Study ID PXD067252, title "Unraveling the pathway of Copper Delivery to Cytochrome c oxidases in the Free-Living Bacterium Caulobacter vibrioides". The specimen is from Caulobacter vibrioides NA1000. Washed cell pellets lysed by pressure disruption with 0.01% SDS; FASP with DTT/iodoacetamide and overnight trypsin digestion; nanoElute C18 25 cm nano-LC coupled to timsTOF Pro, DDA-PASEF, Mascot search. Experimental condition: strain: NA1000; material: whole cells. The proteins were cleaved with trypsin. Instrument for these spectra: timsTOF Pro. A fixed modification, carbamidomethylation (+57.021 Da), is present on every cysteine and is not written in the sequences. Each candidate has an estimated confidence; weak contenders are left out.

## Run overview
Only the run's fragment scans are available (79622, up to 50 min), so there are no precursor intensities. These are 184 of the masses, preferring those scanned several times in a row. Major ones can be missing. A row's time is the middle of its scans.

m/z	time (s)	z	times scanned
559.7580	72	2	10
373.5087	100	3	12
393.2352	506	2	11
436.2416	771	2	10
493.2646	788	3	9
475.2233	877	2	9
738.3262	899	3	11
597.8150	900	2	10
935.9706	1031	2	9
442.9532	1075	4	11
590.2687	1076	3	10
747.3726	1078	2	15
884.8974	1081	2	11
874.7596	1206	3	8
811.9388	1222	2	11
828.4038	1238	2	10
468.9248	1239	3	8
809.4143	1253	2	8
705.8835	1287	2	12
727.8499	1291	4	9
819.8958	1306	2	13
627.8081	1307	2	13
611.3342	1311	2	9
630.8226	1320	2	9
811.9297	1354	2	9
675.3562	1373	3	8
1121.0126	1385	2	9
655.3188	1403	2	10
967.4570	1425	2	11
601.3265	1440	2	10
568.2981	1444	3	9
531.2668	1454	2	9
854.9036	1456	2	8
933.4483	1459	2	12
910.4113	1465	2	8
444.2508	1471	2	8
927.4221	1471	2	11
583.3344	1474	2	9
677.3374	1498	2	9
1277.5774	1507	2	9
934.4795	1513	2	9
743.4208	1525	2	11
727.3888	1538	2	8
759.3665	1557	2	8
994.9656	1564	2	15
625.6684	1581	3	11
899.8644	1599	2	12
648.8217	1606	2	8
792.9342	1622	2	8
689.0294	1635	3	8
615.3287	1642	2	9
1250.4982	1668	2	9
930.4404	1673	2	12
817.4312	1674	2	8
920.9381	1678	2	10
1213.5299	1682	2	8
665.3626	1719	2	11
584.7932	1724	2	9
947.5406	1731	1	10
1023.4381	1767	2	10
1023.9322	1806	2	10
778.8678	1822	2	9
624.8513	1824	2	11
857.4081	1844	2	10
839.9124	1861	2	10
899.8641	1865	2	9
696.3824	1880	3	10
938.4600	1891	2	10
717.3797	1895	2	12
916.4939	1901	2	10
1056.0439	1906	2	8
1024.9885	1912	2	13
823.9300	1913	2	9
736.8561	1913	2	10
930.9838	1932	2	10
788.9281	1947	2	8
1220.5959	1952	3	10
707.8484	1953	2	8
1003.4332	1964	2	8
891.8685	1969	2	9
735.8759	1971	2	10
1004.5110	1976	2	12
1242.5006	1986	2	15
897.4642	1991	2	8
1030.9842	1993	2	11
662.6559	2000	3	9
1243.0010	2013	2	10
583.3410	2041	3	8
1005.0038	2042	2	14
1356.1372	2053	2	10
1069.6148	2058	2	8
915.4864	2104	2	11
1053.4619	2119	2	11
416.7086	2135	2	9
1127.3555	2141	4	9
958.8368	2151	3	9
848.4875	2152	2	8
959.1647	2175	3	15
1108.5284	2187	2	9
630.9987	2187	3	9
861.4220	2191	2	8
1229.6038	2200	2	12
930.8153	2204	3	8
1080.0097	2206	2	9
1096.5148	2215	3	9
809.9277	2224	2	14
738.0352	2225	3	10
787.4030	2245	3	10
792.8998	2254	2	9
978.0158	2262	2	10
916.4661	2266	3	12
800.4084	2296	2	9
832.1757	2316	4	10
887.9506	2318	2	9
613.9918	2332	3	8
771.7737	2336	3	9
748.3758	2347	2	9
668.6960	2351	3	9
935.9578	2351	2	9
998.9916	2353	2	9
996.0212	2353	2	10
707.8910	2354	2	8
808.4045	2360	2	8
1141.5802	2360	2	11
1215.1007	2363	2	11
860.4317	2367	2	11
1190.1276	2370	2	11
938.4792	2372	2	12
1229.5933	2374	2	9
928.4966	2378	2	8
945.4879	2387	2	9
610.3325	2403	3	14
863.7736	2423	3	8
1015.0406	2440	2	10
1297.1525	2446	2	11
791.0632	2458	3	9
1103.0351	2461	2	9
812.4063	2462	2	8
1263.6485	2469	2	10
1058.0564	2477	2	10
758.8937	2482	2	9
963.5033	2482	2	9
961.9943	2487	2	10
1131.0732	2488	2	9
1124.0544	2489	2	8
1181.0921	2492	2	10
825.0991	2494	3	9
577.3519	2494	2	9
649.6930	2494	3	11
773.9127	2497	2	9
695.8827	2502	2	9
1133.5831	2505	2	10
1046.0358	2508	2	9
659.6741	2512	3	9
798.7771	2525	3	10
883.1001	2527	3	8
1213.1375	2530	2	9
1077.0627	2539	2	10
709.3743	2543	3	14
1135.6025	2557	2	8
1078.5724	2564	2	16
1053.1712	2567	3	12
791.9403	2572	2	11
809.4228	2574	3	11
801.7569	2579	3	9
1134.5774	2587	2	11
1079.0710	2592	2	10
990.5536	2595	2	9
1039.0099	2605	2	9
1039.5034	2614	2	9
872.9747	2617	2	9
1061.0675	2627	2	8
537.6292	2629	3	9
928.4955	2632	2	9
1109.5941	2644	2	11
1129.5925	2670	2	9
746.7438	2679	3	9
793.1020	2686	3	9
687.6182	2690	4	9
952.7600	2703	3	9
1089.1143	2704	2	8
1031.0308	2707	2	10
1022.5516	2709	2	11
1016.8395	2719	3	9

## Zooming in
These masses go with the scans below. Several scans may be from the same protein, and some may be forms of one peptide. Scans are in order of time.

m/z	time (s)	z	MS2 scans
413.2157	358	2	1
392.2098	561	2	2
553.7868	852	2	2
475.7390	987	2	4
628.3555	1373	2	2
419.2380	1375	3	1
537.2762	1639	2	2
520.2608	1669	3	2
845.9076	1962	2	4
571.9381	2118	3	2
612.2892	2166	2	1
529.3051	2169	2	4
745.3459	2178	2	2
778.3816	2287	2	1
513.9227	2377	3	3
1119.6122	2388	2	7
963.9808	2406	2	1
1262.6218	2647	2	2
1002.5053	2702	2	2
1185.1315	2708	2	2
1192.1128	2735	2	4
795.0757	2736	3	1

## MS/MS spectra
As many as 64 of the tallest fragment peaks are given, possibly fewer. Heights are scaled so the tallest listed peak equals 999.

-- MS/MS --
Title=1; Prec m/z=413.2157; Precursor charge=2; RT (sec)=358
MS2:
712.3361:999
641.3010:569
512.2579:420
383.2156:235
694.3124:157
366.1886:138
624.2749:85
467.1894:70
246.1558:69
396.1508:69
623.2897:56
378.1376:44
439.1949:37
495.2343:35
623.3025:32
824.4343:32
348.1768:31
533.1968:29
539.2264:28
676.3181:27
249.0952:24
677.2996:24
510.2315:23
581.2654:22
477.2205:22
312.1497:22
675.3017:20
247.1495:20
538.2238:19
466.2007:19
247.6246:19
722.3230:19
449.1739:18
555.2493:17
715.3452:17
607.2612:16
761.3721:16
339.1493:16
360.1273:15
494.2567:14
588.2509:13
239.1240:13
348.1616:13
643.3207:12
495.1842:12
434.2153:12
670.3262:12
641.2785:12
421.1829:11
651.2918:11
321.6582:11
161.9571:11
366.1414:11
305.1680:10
Suggested sequence: IAEEHAR (99%)
From: Zn-dependent protease family protein (CCNA_00311, A0A0H3C495)
Annotated peaks:
712.34 → y6+
641.30 → y5+
512.26 → y4+
383.22 → y3+
366.19 → y3-NH3+
624.27 → y5-NH3+
467.19 → int AEEH
246.16 → y2+
396.15 → int EEH
623.29 → y5-H2O+
495.23 → y4-NH3+
312.15 → y5-H2O++
247.62 → y4-H2O++
348.16 → y6-NH3++

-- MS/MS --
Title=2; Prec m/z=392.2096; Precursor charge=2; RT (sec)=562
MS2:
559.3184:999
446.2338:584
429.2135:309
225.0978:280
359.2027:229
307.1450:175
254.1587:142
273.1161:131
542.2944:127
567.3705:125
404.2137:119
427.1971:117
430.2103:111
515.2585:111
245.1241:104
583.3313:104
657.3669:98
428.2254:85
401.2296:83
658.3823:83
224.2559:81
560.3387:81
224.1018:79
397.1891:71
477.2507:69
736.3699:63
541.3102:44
Suggested sequence: SHISPSR (95%)
From: Filaggrin-2 (FLG2, Q5D862, Homo sapiens), a common contaminant
Annotated peaks:
559.32 → y5+
446.23 → y4+
429.21 → y4-NH3+
225.10 → b2+
359.20 → y3+
542.29 → y5-NH3+
245.12 → y2-NH3+
428.23 → y4-H2O+
541.31 → y5-H2O+

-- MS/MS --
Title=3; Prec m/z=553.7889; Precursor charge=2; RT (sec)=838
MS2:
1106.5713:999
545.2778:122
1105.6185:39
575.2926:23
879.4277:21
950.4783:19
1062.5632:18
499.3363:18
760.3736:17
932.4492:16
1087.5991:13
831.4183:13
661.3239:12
Suggested sequence: RAAFEQGATR (99%)
From: Imidazolonepropionase related amidohydrolase (CCNA_02051, A0A0H3C8U8)
Annotated peaks:
1106.57 → precursor+
545.28 → precursor-NH3++
575.29 → b5+
879.43 → y8+
950.48 → y9+
760.37 → b7+
932.45 → b9+
831.42 → b8+
661.32 → y6+

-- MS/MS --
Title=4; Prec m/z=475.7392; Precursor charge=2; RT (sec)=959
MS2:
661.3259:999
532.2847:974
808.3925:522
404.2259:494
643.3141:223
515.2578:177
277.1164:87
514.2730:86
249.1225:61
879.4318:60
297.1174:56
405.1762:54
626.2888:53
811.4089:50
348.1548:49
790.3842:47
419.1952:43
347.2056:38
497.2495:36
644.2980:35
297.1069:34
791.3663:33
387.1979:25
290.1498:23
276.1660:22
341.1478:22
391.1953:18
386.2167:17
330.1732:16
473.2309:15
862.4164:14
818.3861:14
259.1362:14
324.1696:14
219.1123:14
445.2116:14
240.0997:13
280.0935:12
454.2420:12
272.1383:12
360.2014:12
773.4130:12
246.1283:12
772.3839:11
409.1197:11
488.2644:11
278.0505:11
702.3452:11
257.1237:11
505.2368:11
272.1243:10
Relative to scan 3, the neutral mass is about 156.10 Da lighter. The peaks in common include that scan's y6+ and y8+. Moved by the same mass: scan 3's b5+ to 419.20 (b4+ here).
Suggested sequence: AAFEQGATR (99%)
From: Imidazolonepropionase related amidohydrolase (CCNA_02051, A0A0H3C8U8)
Annotated peaks:
661.33 → y6+
532.28 → y5+
808.39 → y7+
404.23 → y4+
643.31 → y6-H2O+
515.26 → y5-NH3+
277.12 → int FE
514.27 → y5-H2O+
249.12 → int FE-CO
879.43 → y8+
405.18 → int FEQ
348.15 → int AFE
790.38 → y7-H2O+
419.20 → b4+
347.21 → y3+
644.30 → y6-NH3+
791.37 → y7-NH3+
387.20 → y4-NH3+
290.15 → b3+
276.17 → y2+
391.20 → a4+
386.22 → y4-H2O+
330.17 → y3-NH3+
862.42 → y8-NH3+
259.14 → y2-NH3+
219.11 → int AF
272.14 → b3-H2O+
257.12 → int QGA

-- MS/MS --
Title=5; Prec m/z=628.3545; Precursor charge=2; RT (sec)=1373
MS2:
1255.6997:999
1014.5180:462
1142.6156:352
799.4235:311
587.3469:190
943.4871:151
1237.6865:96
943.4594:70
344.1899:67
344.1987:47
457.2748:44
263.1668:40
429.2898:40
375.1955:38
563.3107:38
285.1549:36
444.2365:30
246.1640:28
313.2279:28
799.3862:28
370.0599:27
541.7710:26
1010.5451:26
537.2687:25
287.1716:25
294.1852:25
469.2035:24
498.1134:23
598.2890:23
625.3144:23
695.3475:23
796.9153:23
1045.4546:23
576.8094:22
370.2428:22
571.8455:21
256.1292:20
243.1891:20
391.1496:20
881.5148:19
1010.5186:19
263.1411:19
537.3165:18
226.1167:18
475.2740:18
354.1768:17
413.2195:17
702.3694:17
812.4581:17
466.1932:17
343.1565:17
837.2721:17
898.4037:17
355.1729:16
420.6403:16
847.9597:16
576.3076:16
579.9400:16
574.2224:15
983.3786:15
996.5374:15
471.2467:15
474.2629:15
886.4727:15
Suggested sequence: LKAGSPDIVEAR (99%)
From: Imidazolonepropionase related amidohydrolase (CCNA_02051, A0A0H3C8U8)
Annotated peaks:
1255.70 → precursor+
1014.52 → y10+
1142.62 → y11+
799.42 → y7+
587.35 → y5+
943.49 → y9+
344.19 → int KAGS
457.27 → b5+
375.20 → y3+
313.23 → b3+
1010.55 → b10+
625.31 → int PDIVEA
370.24 → b4+
881.51 → b9+
702.37 → y6+
474.26 → y4+
886.47 → y8+

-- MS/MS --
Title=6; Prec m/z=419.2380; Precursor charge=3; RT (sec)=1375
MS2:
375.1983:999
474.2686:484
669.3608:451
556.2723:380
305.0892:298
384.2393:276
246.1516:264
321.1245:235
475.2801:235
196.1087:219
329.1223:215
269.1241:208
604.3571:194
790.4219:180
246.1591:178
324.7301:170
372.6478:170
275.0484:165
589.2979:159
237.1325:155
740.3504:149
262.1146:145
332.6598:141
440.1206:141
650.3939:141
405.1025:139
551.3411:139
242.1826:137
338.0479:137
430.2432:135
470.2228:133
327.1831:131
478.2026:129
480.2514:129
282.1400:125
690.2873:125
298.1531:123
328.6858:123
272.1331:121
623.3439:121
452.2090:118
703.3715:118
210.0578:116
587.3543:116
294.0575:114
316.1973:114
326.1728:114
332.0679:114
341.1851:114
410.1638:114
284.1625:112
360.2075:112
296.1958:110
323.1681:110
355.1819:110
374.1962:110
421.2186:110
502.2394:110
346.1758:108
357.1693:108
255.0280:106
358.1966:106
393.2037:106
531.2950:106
Same neutral mass as scan 5, at another charge and at about the same time. Recurring here: scan 5's y3+, y4+ and y5+.
Suggested sequence: LKAGSPDIVEAR (90%)
From: Imidazolonepropionase related amidohydrolase (CCNA_02051, A0A0H3C8U8)
Annotated peaks:
375.20 → y3+
474.27 → y4+
669.36 → b7+
246.16 → y2+
242.18 → b2+
587.35 → y5+
326.17 → b7-H2O++
296.20 → b3-NH3+

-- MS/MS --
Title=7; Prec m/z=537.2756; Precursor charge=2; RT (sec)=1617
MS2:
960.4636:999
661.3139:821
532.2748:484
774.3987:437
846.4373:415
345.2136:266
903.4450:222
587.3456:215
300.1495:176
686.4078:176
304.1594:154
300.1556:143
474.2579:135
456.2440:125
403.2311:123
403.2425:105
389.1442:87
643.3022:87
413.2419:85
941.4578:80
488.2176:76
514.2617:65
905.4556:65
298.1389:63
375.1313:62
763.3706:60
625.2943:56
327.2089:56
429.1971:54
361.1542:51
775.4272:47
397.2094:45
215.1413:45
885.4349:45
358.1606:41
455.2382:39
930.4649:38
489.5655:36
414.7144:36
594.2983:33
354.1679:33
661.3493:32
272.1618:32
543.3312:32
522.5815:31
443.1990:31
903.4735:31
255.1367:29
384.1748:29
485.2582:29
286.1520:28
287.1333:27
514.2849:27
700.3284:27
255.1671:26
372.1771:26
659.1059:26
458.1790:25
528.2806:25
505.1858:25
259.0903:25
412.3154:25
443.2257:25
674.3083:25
Suggested sequence: LGELEEVER (99%)
From: Zn-dependent protease family protein (CCNA_00311, A0A0H3C495)
Annotated peaks:
960.46 → y8+
661.31 → y5+
532.27 → y4+
774.40 → y6+
903.45 → y7+
304.16 → y2+
300.16 → b3+
403.23 → y3+
643.30 → y5-H2O+
413.24 → b4+
514.26 → y4-H2O+
429.20 → int GELE
885.43 → y7-H2O+
358.16 → int EEV
354.17 → int ELE-H2O
272.16 → a3+
286.15 → y2-H2O+
287.13 → y2-NH3+
372.18 → int ELE
528.28 → precursor-H2O++
259.09 → int EE
443.23 → y7-H2O++
Probable second peptide in the scan: LDCVLEPTK [z=2] - y3+ 345.21, y4+ 474.26, b4+ 488.22, y6+ 686.41, y7+ 846.44

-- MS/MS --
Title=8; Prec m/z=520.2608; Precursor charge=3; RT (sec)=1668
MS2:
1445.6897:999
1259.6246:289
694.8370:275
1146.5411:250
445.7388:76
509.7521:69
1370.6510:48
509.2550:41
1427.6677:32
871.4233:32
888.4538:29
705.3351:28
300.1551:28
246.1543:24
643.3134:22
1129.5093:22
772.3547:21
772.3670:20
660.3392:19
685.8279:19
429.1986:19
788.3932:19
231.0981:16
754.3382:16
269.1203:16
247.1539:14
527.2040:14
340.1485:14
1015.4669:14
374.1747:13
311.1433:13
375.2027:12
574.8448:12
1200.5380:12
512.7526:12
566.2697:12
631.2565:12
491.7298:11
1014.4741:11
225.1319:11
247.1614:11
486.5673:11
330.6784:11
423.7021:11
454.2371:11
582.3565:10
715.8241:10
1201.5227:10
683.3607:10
Compared with scan 7, the neutral mass is about 485.22 Da heavier. The peaks in common include scan 7's b3+. Moved by the same mass: that scan's y3+ to 888.45 (y7+ here), y5+ to 1146.54 (y9+ here), y6+ to 1259.62 (y10+ here), y8+ to 1445.69 (y12+ here).
Suggested sequence: LGELEEVEREEAR (99%)
From: Zn-dependent protease family protein (CCNA_00311, A0A0H3C495)
Annotated peaks:
1445.69 → y12+
1259.62 → y10+
694.84 → y11++
1146.54 → y9+
1370.65 → y11-H2O+
509.26 → y8++
1427.67 → y12-H2O+
871.42 → y7-NH3+
888.45 → y7+
300.16 → b3+
246.15 → y2+
643.31 → y5-NH3+
1129.51 → y9-NH3+
772.35 → y6-NH3+
660.34 → y5+
685.83 → y11-H2O++
429.20 → int GELE
375.20 → y3+
330.68 → y5++

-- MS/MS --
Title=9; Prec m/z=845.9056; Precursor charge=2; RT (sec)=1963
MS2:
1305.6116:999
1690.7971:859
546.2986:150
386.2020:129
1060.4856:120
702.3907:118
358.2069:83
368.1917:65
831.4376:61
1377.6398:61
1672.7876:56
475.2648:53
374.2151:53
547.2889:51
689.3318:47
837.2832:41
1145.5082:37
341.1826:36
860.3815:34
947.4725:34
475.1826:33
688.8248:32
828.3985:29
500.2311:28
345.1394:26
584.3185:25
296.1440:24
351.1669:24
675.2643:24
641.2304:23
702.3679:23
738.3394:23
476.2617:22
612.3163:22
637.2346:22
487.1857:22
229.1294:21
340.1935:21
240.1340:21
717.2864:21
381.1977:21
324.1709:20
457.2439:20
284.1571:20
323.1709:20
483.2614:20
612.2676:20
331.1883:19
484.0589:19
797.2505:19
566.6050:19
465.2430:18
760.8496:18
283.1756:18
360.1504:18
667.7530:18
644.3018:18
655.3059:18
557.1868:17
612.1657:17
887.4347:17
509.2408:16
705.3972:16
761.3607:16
Suggested sequence: GLGSAPFDDEGVATQAR (99%)
From: Zn-dependent protease family protein (CCNA_00311, A0A0H3C495)
Annotated peaks:
1305.61 → y12+
1690.80 → precursor+
546.30 → y5+
386.20 → b5+
702.39 → y7+
358.21 → a5+
368.19 → b5-H2O+
831.44 → y8+
475.26 → y4+
374.22 → y3+
689.33 → y13++ 13C
1145.51 → b12+
860.38 → b9+
475.18 → int PFDD
688.82 → y13++
612.32 → b7-H2O+
229.13 → y2-NH3+
457.24 → y4-H2O+
483.26 → b6+
465.24 → b6-H2O+
760.85 → y15++
644.30 → y12-H2O++

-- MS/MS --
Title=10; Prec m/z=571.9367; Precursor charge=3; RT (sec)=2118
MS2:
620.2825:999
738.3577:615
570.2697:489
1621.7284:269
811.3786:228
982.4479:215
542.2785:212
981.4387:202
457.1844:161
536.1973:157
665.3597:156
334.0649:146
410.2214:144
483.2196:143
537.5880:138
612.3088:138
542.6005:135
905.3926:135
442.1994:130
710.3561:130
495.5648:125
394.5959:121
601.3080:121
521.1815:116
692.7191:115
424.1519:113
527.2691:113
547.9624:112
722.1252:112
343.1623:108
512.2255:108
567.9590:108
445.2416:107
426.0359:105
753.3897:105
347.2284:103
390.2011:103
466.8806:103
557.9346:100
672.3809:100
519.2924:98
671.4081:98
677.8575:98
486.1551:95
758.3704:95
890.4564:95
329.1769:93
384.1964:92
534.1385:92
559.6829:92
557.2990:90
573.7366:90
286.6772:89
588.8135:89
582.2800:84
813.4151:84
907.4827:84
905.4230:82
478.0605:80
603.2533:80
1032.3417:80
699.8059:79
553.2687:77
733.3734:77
Suggested sequence: HFGDLPAAGDIGMEAGR (90%)
From: Zn-dependent protease family protein (CCNA_00311, A0A0H3C495)
Annotated peaks:
620.28 → y6+
738.36 → b7+
570.27 → b5+
982.45 → b10+ 13C
981.44 → b10+
457.18 → b4+
343.16 → int GDIG
905.42 → y9+
603.25 → y6-NH3+
733.37 → y7+

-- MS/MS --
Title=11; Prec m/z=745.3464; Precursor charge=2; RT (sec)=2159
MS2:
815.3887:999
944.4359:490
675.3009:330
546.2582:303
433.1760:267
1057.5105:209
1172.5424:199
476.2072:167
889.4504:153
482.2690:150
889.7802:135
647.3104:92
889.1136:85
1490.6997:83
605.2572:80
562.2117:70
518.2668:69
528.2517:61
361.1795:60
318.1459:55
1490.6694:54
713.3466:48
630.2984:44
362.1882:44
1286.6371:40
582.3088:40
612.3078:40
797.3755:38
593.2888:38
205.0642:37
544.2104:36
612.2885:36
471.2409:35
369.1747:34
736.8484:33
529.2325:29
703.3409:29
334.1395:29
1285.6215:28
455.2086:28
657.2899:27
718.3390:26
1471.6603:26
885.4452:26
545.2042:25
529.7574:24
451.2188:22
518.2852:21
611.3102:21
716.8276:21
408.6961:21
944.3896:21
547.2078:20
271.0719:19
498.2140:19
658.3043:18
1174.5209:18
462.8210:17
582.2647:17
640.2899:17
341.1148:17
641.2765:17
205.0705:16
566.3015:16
Suggested sequence: GM[+15.9949]LDLEPLEDGER (99%)
From: 3-hydroxyacyl CoA dehydrogenase (CCNA_00123, A0A0H3C4J0)
Annotated peaks:
815.39 → y7+
944.44 → y8+
675.30 → b6+
546.26 → b5+
433.18 → b4+
1057.51 → y9+
1172.54 → y10+
476.21 → y4+
647.31 → a6+
605.26 → y5+
518.27 → a5+
528.25 → b5-H2O+
361.18 → y3+
318.15 → b3+
713.35 → precursor-CH4SO++
797.38 → y7-H2O+
205.06 → b2+
471.24 → int LDLE
369.17 → b4-CH4SO+
1285.62 → y11+
657.29 → b6-H2O+
718.34 → y6+
885.45 → b8+
716.83 → y12++
641.28 → int PLEDGE

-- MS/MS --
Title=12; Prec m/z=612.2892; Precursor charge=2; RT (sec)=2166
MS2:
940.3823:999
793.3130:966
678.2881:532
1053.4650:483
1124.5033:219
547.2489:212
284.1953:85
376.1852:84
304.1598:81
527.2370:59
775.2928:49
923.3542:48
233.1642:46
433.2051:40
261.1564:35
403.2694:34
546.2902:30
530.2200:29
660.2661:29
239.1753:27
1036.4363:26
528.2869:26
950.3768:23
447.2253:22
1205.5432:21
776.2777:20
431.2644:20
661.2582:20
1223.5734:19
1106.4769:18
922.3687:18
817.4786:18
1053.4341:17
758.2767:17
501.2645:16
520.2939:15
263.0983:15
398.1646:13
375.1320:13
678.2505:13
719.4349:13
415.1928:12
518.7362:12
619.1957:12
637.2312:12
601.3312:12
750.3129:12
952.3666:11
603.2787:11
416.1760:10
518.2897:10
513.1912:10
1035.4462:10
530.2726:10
Suggested sequence: VALFDMNEER (99%)
From: 3-hydroxyacyl CoA dehydrogenase (CCNA_00123, A0A0H3C4J0)
Annotated peaks:
940.38 → y7+
793.31 → y6+
678.29 → y5+
1053.47 → y8+
1124.50 → y9+
547.25 → y4+
284.20 → b3+
376.19 → int LFD
304.16 → y2+
527.24 → y8++
923.35 → y7-NH3+
433.21 → y3+
403.27 → a4+
546.29 → b5+
530.22 → y4-NH3+
1036.44 → y8-NH3+
528.29 → b5-H2O+
447.23 → int ALFD
431.26 → b4+
661.26 → y5-NH3+
1223.57 → precursor+
922.37 → y7-H2O+
375.13 → int MNE
415.19 → y3-H2O+
603.28 → precursor-H2O++
416.18 → y3-NH3+
1035.45 → y8-H2O+

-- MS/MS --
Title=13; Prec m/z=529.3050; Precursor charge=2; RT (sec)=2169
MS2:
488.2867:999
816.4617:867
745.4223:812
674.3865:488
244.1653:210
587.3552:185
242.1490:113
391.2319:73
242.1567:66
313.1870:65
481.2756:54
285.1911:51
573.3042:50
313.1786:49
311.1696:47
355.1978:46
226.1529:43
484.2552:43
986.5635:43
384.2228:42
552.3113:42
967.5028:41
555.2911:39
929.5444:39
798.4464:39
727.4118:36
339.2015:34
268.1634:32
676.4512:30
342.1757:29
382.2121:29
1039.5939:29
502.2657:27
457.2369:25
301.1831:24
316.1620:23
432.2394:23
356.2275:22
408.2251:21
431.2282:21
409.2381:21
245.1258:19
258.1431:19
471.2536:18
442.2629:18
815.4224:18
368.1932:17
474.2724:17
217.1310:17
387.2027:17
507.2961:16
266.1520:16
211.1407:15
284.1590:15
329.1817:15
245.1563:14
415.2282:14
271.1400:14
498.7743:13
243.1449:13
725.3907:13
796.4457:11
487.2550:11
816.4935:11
Suggested sequence: AGLAASVPFPK (99%)
From: 3-hydroxyacyl CoA dehydrogenase (CCNA_00123, A0A0H3C4J0)
Annotated peaks:
488.29 → y4+
816.46 → y8+
745.42 → y7+
674.39 → y6+
244.17 → y2+
587.36 → y5+
242.15 → b3+
391.23 → y3+
313.19 → b4+
285.19 → a4+
355.20 → int ASVP
226.15 → y2-H2O+
986.56 → y10+
384.22 → b5+
552.31 → b7-H2O+
929.54 → y9+
798.45 → y8-H2O+
727.41 → y7-H2O+
356.23 → a5+
431.23 → int SVPF
245.13 → int PF
258.14 → int ASV
471.25 → b6+
266.15 → int SVP-H2O
284.16 → int SVP
329.18 → y6-NH3++

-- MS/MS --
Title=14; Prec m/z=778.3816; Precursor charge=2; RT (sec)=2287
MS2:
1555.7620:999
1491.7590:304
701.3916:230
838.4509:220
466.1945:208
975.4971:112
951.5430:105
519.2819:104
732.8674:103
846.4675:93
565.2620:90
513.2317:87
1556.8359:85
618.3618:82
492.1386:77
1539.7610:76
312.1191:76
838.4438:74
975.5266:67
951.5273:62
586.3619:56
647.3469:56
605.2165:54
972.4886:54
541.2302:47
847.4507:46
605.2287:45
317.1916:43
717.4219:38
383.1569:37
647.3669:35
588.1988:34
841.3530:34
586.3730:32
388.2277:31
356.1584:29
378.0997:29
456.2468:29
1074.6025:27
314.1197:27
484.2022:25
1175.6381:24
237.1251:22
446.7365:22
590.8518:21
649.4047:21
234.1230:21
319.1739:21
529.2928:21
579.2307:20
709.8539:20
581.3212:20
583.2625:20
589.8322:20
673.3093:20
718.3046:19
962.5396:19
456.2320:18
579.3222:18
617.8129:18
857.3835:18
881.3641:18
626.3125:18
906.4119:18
Suggested sequence: M[+15.9949]DDNLLHDVVAAAR (99%)
From: Zn-dependent protease family protein (CCNA_00311, A0A0H3C495)
Annotated peaks:
701.39 → y7+
838.45 → y8+
951.54 → y9+
492.14 → b4+
586.36 → y6+
647.35 → y12++
605.23 → b5+
317.19 → y3+
588.20 → b5-NH3+
388.23 → y4+
378.10 → b3+
456.25 → int DNLL
581.32 → y11-NH3++
589.83 → y11++
718.30 → b6+

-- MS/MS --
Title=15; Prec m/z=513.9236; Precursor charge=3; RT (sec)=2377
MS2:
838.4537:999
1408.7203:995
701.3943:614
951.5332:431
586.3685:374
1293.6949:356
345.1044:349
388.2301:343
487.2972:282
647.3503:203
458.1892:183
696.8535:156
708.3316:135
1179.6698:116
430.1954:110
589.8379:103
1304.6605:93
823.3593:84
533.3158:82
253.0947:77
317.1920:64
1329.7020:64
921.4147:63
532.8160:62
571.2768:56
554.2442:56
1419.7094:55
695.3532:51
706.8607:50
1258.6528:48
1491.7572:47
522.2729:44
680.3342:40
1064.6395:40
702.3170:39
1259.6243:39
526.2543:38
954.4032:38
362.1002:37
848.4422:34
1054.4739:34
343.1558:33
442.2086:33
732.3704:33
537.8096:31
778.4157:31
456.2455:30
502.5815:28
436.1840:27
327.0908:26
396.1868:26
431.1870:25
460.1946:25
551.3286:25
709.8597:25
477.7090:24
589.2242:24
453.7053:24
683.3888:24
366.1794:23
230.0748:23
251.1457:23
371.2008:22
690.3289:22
Against scan 14, the neutral mass is about 16.00 Da lighter. Recurring here: scan 14's y3+, y4+, y6+, y7+, y8+, y9+, y11++ and y12++. Moved by the same mass: that scan's b3+ to 362.10, b5+ to 589.22, b6+ to 702.32.
Suggested sequence: MDDNLLHDVVAAAR (99%)
From: Zn-dependent protease family protein (CCNA_00311, A0A0H3C495)
Annotated peaks:
838.45 → y8+
1408.72 → y13+
701.39 → y7+
951.53 → y9+
586.37 → y6+
1293.69 → y12+
345.10 → int DDN
388.23 → y4+
487.30 → y5+
647.35 → y12++
458.19 → int DDNL
589.84 → y11++
533.32 → y10++ 13C
253.09 → int HD
317.19 → y3+
532.82 → y10++
1064.64 → y10+
702.32 → b6+
954.40 → b8+
362.10 → b3+
456.25 → int DNLL
477.71 → b8++
589.22 → b5+
683.39 → y7-H2O+
366.18 → int LHD
371.20 → y4-NH3+

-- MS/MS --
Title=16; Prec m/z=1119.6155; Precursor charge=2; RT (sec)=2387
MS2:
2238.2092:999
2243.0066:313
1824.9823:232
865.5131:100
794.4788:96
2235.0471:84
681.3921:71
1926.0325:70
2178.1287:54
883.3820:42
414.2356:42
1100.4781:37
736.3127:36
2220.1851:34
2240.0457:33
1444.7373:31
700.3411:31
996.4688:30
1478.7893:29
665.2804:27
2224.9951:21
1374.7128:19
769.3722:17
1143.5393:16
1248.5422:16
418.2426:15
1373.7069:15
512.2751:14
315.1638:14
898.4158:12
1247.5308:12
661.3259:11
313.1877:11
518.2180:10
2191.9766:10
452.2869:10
Suggested sequence: GGVVTPGLIAPSSNLGASEISGVR (90%)
From: Imidazolonepropionase related amidohydrolase (CCNA_02051, A0A0H3C8U8)
Annotated peaks:
2238.21 → precursor+
1824.98 → y19+
865.51 → b10+
794.48 → b9+
681.39 → b8+
1926.03 → y20+
414.24 → b5+
1444.74 → y15+
1374.71 → y14+ 13C
418.24 → y4+
1373.71 → y14+
313.19 → b4+
452.29 → int PGLIA

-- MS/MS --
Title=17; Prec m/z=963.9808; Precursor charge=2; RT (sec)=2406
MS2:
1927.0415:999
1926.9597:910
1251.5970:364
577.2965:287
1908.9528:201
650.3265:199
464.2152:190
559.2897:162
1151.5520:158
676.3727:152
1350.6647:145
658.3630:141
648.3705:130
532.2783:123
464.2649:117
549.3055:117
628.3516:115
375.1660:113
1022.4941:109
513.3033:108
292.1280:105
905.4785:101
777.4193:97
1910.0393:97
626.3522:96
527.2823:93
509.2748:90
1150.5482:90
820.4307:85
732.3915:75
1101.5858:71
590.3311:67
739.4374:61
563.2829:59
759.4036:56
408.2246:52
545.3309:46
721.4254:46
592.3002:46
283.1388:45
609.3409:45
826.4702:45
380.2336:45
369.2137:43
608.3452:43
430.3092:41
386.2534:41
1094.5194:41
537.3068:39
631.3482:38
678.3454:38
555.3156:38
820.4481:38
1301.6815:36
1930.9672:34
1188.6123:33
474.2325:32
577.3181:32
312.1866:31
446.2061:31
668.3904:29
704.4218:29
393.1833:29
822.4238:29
Suggested sequence: YGATALVTGASDGIGEAFAR (99%)
From: Short chain dehydrogenase (CCNA_02422, A0A0H3CAL7)
Annotated peaks:
1926.96 → precursor+
1251.60 → y13+
577.30 → b6+
650.33 → y6+
464.22 → b5+
559.29 → b6-H2O+
676.37 → b7+
1350.66 → y14+
658.36 → b7-H2O+
648.37 → a7+
464.26 → y4+
549.31 → a6+
375.17 → b4-H2O+
1022.49 → y10+
292.13 → b3+
905.48 → b10+
777.42 → b8+
1150.55 → y12+
820.43 → y8+
732.39 → y15++
759.40 → b8-H2O+
446.21 → b5-H2O+
393.18 → b4+
Probable second peptide in the scan: APASVTVISGQEIEDGLIK [z=2] - b6+ 527.28, y5+ 545.33, b7+ 626.35, b8+ 739.44, b9+ 826.47, y10+ 1101.59, y11+ 1188.61

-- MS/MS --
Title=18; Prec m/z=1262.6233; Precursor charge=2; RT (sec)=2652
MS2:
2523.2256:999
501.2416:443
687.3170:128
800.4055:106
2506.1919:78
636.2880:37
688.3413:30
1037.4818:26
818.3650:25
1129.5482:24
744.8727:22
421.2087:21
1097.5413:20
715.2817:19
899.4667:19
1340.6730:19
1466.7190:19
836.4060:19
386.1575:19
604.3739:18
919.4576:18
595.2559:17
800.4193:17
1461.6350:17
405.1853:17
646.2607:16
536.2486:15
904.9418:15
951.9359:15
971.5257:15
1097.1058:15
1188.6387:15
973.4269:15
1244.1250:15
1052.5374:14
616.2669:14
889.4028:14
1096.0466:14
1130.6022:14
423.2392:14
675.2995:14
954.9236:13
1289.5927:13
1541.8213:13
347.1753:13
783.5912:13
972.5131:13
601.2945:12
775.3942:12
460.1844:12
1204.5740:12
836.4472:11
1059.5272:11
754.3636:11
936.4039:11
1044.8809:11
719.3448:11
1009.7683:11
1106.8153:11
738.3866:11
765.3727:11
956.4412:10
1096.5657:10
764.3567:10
Suggested sequence: no reliable match
Part of the spectrum fits: AYVSNTGAATTWTAASAVLWPGDGR [z=2] - b4+ 421.21, y5+ 501.24, y6+ 687.32, b8+ 764.36, y7+ 800.41

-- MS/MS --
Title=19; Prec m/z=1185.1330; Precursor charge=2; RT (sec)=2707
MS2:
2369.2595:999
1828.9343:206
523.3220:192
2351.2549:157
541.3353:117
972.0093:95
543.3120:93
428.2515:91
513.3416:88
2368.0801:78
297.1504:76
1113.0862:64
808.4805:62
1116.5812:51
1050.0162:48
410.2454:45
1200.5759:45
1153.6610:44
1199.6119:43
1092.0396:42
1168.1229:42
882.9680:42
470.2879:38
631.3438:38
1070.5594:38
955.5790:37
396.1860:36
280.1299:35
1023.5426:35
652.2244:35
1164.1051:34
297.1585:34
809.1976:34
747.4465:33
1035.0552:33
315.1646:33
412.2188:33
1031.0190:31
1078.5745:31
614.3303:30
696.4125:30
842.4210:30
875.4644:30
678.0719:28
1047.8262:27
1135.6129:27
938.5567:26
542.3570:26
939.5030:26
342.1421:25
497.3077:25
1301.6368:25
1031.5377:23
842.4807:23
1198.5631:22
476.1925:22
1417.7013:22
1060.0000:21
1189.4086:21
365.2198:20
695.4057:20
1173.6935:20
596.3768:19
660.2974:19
Suggested sequence: VNTILPGIFNTPLM[+15.9949]NNAPEAVK (99%)
From: 3-hydroxyacyl CoA dehydrogenase (CCNA_00123, A0A0H3C4J0)
Annotated peaks:
2369.26 → precursor+
1828.93 → y17+
523.32 → b5-H2O+
541.34 → b5+
543.31 → y5+
428.25 → b4+
513.34 → a5+
808.48 → b8+
410.25 → b4-H2O+
1199.61 → y11+
955.58 → b9+
297.16 → b3-H2O+
315.16 → b3+
1078.57 → y20++
842.42 → y8+
1135.61 → y21++
695.41 → b7+

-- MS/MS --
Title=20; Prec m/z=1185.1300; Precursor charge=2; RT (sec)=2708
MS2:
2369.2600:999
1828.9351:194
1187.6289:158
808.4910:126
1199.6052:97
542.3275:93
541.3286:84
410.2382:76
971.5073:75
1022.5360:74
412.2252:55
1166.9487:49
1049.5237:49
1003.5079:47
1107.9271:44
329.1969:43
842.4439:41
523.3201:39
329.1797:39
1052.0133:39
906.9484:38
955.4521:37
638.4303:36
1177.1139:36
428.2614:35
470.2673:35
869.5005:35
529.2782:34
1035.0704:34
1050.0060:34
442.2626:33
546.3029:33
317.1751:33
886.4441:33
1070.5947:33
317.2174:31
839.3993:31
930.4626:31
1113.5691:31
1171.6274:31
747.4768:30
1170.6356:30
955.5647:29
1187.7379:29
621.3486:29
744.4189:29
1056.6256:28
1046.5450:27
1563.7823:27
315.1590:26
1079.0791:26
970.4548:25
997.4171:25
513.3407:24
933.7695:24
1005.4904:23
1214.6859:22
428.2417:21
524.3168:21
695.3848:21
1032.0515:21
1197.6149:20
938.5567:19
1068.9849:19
The same precursor as scan 19 and at about the same time. Shared peaks include scan 19's b5+, b8+, b9+, y11+ and y17+.
Suggested sequence: VNTILPGIFNTPLM[+15.9949]NNAPEAVK (90%)
From: 3-hydroxyacyl CoA dehydrogenase (CCNA_00123, A0A0H3C4J0)
Annotated peaks:
2369.26 → precursor+
1828.94 → y17+
808.49 → b8+
1199.61 → y11+
541.33 → b5+
410.24 → b4-H2O+
971.51 → y18++
842.44 → y8+
523.32 → b5-H2O+
329.18 → int NTI
529.28 → int PGIFN
442.26 → int NTIL
317.22 → y3+
1170.64 → b11+
955.56 → b9+
621.35 → b6-NH3+
513.34 → a5+
524.32 → b5-NH3+

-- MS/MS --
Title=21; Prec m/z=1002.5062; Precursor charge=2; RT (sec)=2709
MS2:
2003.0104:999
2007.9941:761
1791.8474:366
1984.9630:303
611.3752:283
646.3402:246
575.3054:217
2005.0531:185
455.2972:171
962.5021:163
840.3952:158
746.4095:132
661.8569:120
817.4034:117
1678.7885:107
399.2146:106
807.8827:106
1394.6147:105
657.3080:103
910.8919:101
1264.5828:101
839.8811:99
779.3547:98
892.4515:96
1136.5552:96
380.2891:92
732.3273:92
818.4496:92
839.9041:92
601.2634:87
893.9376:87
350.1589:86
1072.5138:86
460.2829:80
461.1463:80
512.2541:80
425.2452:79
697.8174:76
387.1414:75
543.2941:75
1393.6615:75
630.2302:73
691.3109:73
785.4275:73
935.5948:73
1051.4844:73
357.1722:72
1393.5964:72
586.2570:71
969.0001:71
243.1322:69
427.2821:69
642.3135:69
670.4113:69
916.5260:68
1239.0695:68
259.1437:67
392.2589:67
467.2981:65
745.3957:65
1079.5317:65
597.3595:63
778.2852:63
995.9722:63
Suggested sequence: IVLEGVEEGWM[+15.9949]VADEIAK (99%)
From: Imidazolonepropionase related amidohydrolase (CCNA_02051, A0A0H3C8U8)
Annotated peaks:
1791.85 → y16+
611.38 → b6+
646.34 → y6+
575.31 → y5+
1678.79 → y15+
807.88 → y15-CH4SO++
1264.58 → y11+
839.88 → y15++
892.45 → y8+
460.28 → y4+
745.40 → y7+

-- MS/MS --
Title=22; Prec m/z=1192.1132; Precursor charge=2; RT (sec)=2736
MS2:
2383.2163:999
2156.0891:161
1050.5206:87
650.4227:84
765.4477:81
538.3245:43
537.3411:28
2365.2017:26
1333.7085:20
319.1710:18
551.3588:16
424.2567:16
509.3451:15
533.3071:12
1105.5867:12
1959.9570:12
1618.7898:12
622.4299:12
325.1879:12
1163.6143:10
Suggested sequence: AGVPVILDPQDDLPGSFETLGSR (99%)
From: Imidazolonepropionase related amidohydrolase (CCNA_02051, A0A0H3C8U8)
Annotated peaks:
2383.22 → precursor+
2156.09 → y20+
1050.52 → y10+
650.42 → b7+
765.45 → b8+
538.32 → int PVILD
537.34 → b6+
1333.71 → b13+
319.17 → y3+
424.26 → b5+
509.35 → a6+
533.31 → y5+
1105.59 → b11+
1959.96 → y18+
1618.79 → y15+
622.43 → a7+
325.19 → b4+
1163.61 → y11+

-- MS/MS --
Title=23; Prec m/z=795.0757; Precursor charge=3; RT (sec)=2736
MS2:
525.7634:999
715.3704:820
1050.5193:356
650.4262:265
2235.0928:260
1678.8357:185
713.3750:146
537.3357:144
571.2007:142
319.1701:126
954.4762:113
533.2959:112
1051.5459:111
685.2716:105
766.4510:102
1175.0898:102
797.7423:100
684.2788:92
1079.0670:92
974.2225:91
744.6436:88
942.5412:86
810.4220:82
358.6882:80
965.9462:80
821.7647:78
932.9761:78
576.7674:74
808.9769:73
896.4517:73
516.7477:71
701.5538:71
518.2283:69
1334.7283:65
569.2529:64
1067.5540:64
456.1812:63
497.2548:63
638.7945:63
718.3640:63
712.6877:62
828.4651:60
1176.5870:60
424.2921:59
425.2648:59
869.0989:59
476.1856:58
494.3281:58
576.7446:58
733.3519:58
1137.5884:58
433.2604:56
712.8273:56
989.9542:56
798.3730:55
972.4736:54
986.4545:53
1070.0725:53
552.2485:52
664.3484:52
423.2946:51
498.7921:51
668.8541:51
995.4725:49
The same neutral mass as scan 22, in a different charge state and at about the same time. Shared peaks include that scan's b6+, b7+, y3+, y5+ and y10+.
Suggested sequence: AGVPVILDPQDDLPGSFETLGSR (90%)
From: Imidazolonepropionase related amidohydrolase (CCNA_02051, A0A0H3C8U8)
Annotated peaks:
525.76 → y10++
1050.52 → y10+
650.43 → b7+
537.34 → b6+
319.17 → y3+
533.30 → y5+
896.45 → y8+
569.25 → int PQDDL
423.29 → int PVIL

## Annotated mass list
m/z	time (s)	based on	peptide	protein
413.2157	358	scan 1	IAEEHAR	Zn-dependent protease family protein (A0A0H3C495)
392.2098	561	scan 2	SHISPSR	FLG2 of Homo sapiens, a contaminant
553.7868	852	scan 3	RAAFEQGATR	Imidazolonepropionase related amidohydrolase (A0A0H3C8U8)
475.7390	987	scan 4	AAFEQGATR	Imidazolonepropionase related amidohydrolase (A0A0H3C8U8)
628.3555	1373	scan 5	LKAGSPDIVEAR	Imidazolonepropionase related amidohydrolase (A0A0H3C8U8)
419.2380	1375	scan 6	LKAGSPDIVEAR	Imidazolonepropionase related amidohydrolase (A0A0H3C8U8)
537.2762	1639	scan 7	LGELEEVER	Zn-dependent protease family protein (A0A0H3C495)
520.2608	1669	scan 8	LGELEEVEREEAR	Zn-dependent protease family protein (A0A0H3C495)
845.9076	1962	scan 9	GLGSAPFDDEGVATQAR	Zn-dependent protease family protein (A0A0H3C495)
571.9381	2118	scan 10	HFGDLPAAGDIGMEAGR	Zn-dependent protease family protein (A0A0H3C495)
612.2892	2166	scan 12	VALFDMNEER	3-hydroxyacyl CoA dehydrogenase (A0A0H3C4J0)
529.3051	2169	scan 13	AGLAASVPFPK	3-hydroxyacyl CoA dehydrogenase (A0A0H3C4J0)
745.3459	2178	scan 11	GM[+15.9949]LDLEPLEDGER	3-hydroxyacyl CoA dehydrogenase (A0A0H3C4J0)
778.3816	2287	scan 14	M[+15.9949]DDNLLHDVVAAAR	Zn-dependent protease family protein (A0A0H3C495)
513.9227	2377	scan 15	MDDNLLHDVVAAAR	Zn-dependent protease family protein (A0A0H3C495)
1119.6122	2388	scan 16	GGVVTPGLIAPSSNLGASEISGVR	Imidazolonepropionase related amidohydrolase (A0A0H3C8U8)
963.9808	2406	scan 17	YGATALVTGASDGIGEAFAR	Short chain dehydrogenase (A0A0H3CAL7)
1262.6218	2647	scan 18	unknown	-
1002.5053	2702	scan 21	IVLEGVEEGWM[+15.9949]VADEIAK	Imidazolonepropionase related amidohydrolase (A0A0H3C8U8)
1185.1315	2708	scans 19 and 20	VNTILPGIFNTPLM[+15.9949]NNAPEAVK	3-hydroxyacyl CoA dehydrogenase (A0A0H3C4J0)
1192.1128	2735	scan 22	AGVPVILDPQDDLPGSFETLGSR	Imidazolonepropionase related amidohydrolase (A0A0H3C8U8)
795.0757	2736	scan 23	AGVPVILDPQDDLPGSFETLGSR	Imidazolonepropionase related amidohydrolase (A0A0H3C8U8)

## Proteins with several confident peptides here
- Scans 1, 7, 8, 9, 10, 14 and 15: 6 peptides of Zn-dependent protease family protein (CCNA_00311, A0A0H3C495). These scans cover residues 1-14, 37-49, 129-135, 197-213 and 285-301 of its 443 residues.
- Scans 3, 4, 5, 6, 16, 21, 22 and 23: 6 peptides of Imidazolonepropionase related amidohydrolase (CCNA_02051, A0A0H3C8U8). These scans cover residues 70-93, 179-190, 231-240 and 286-326 of its 450 residues.
- Scans 11, 12, 13, 19 and 20: 4 peptides of 3-hydroxyacyl CoA dehydrogenase (CCNA_00123, A0A0H3C4J0). These scans cover residues 33-42, 133-145 and 191-223 of its 260 residues.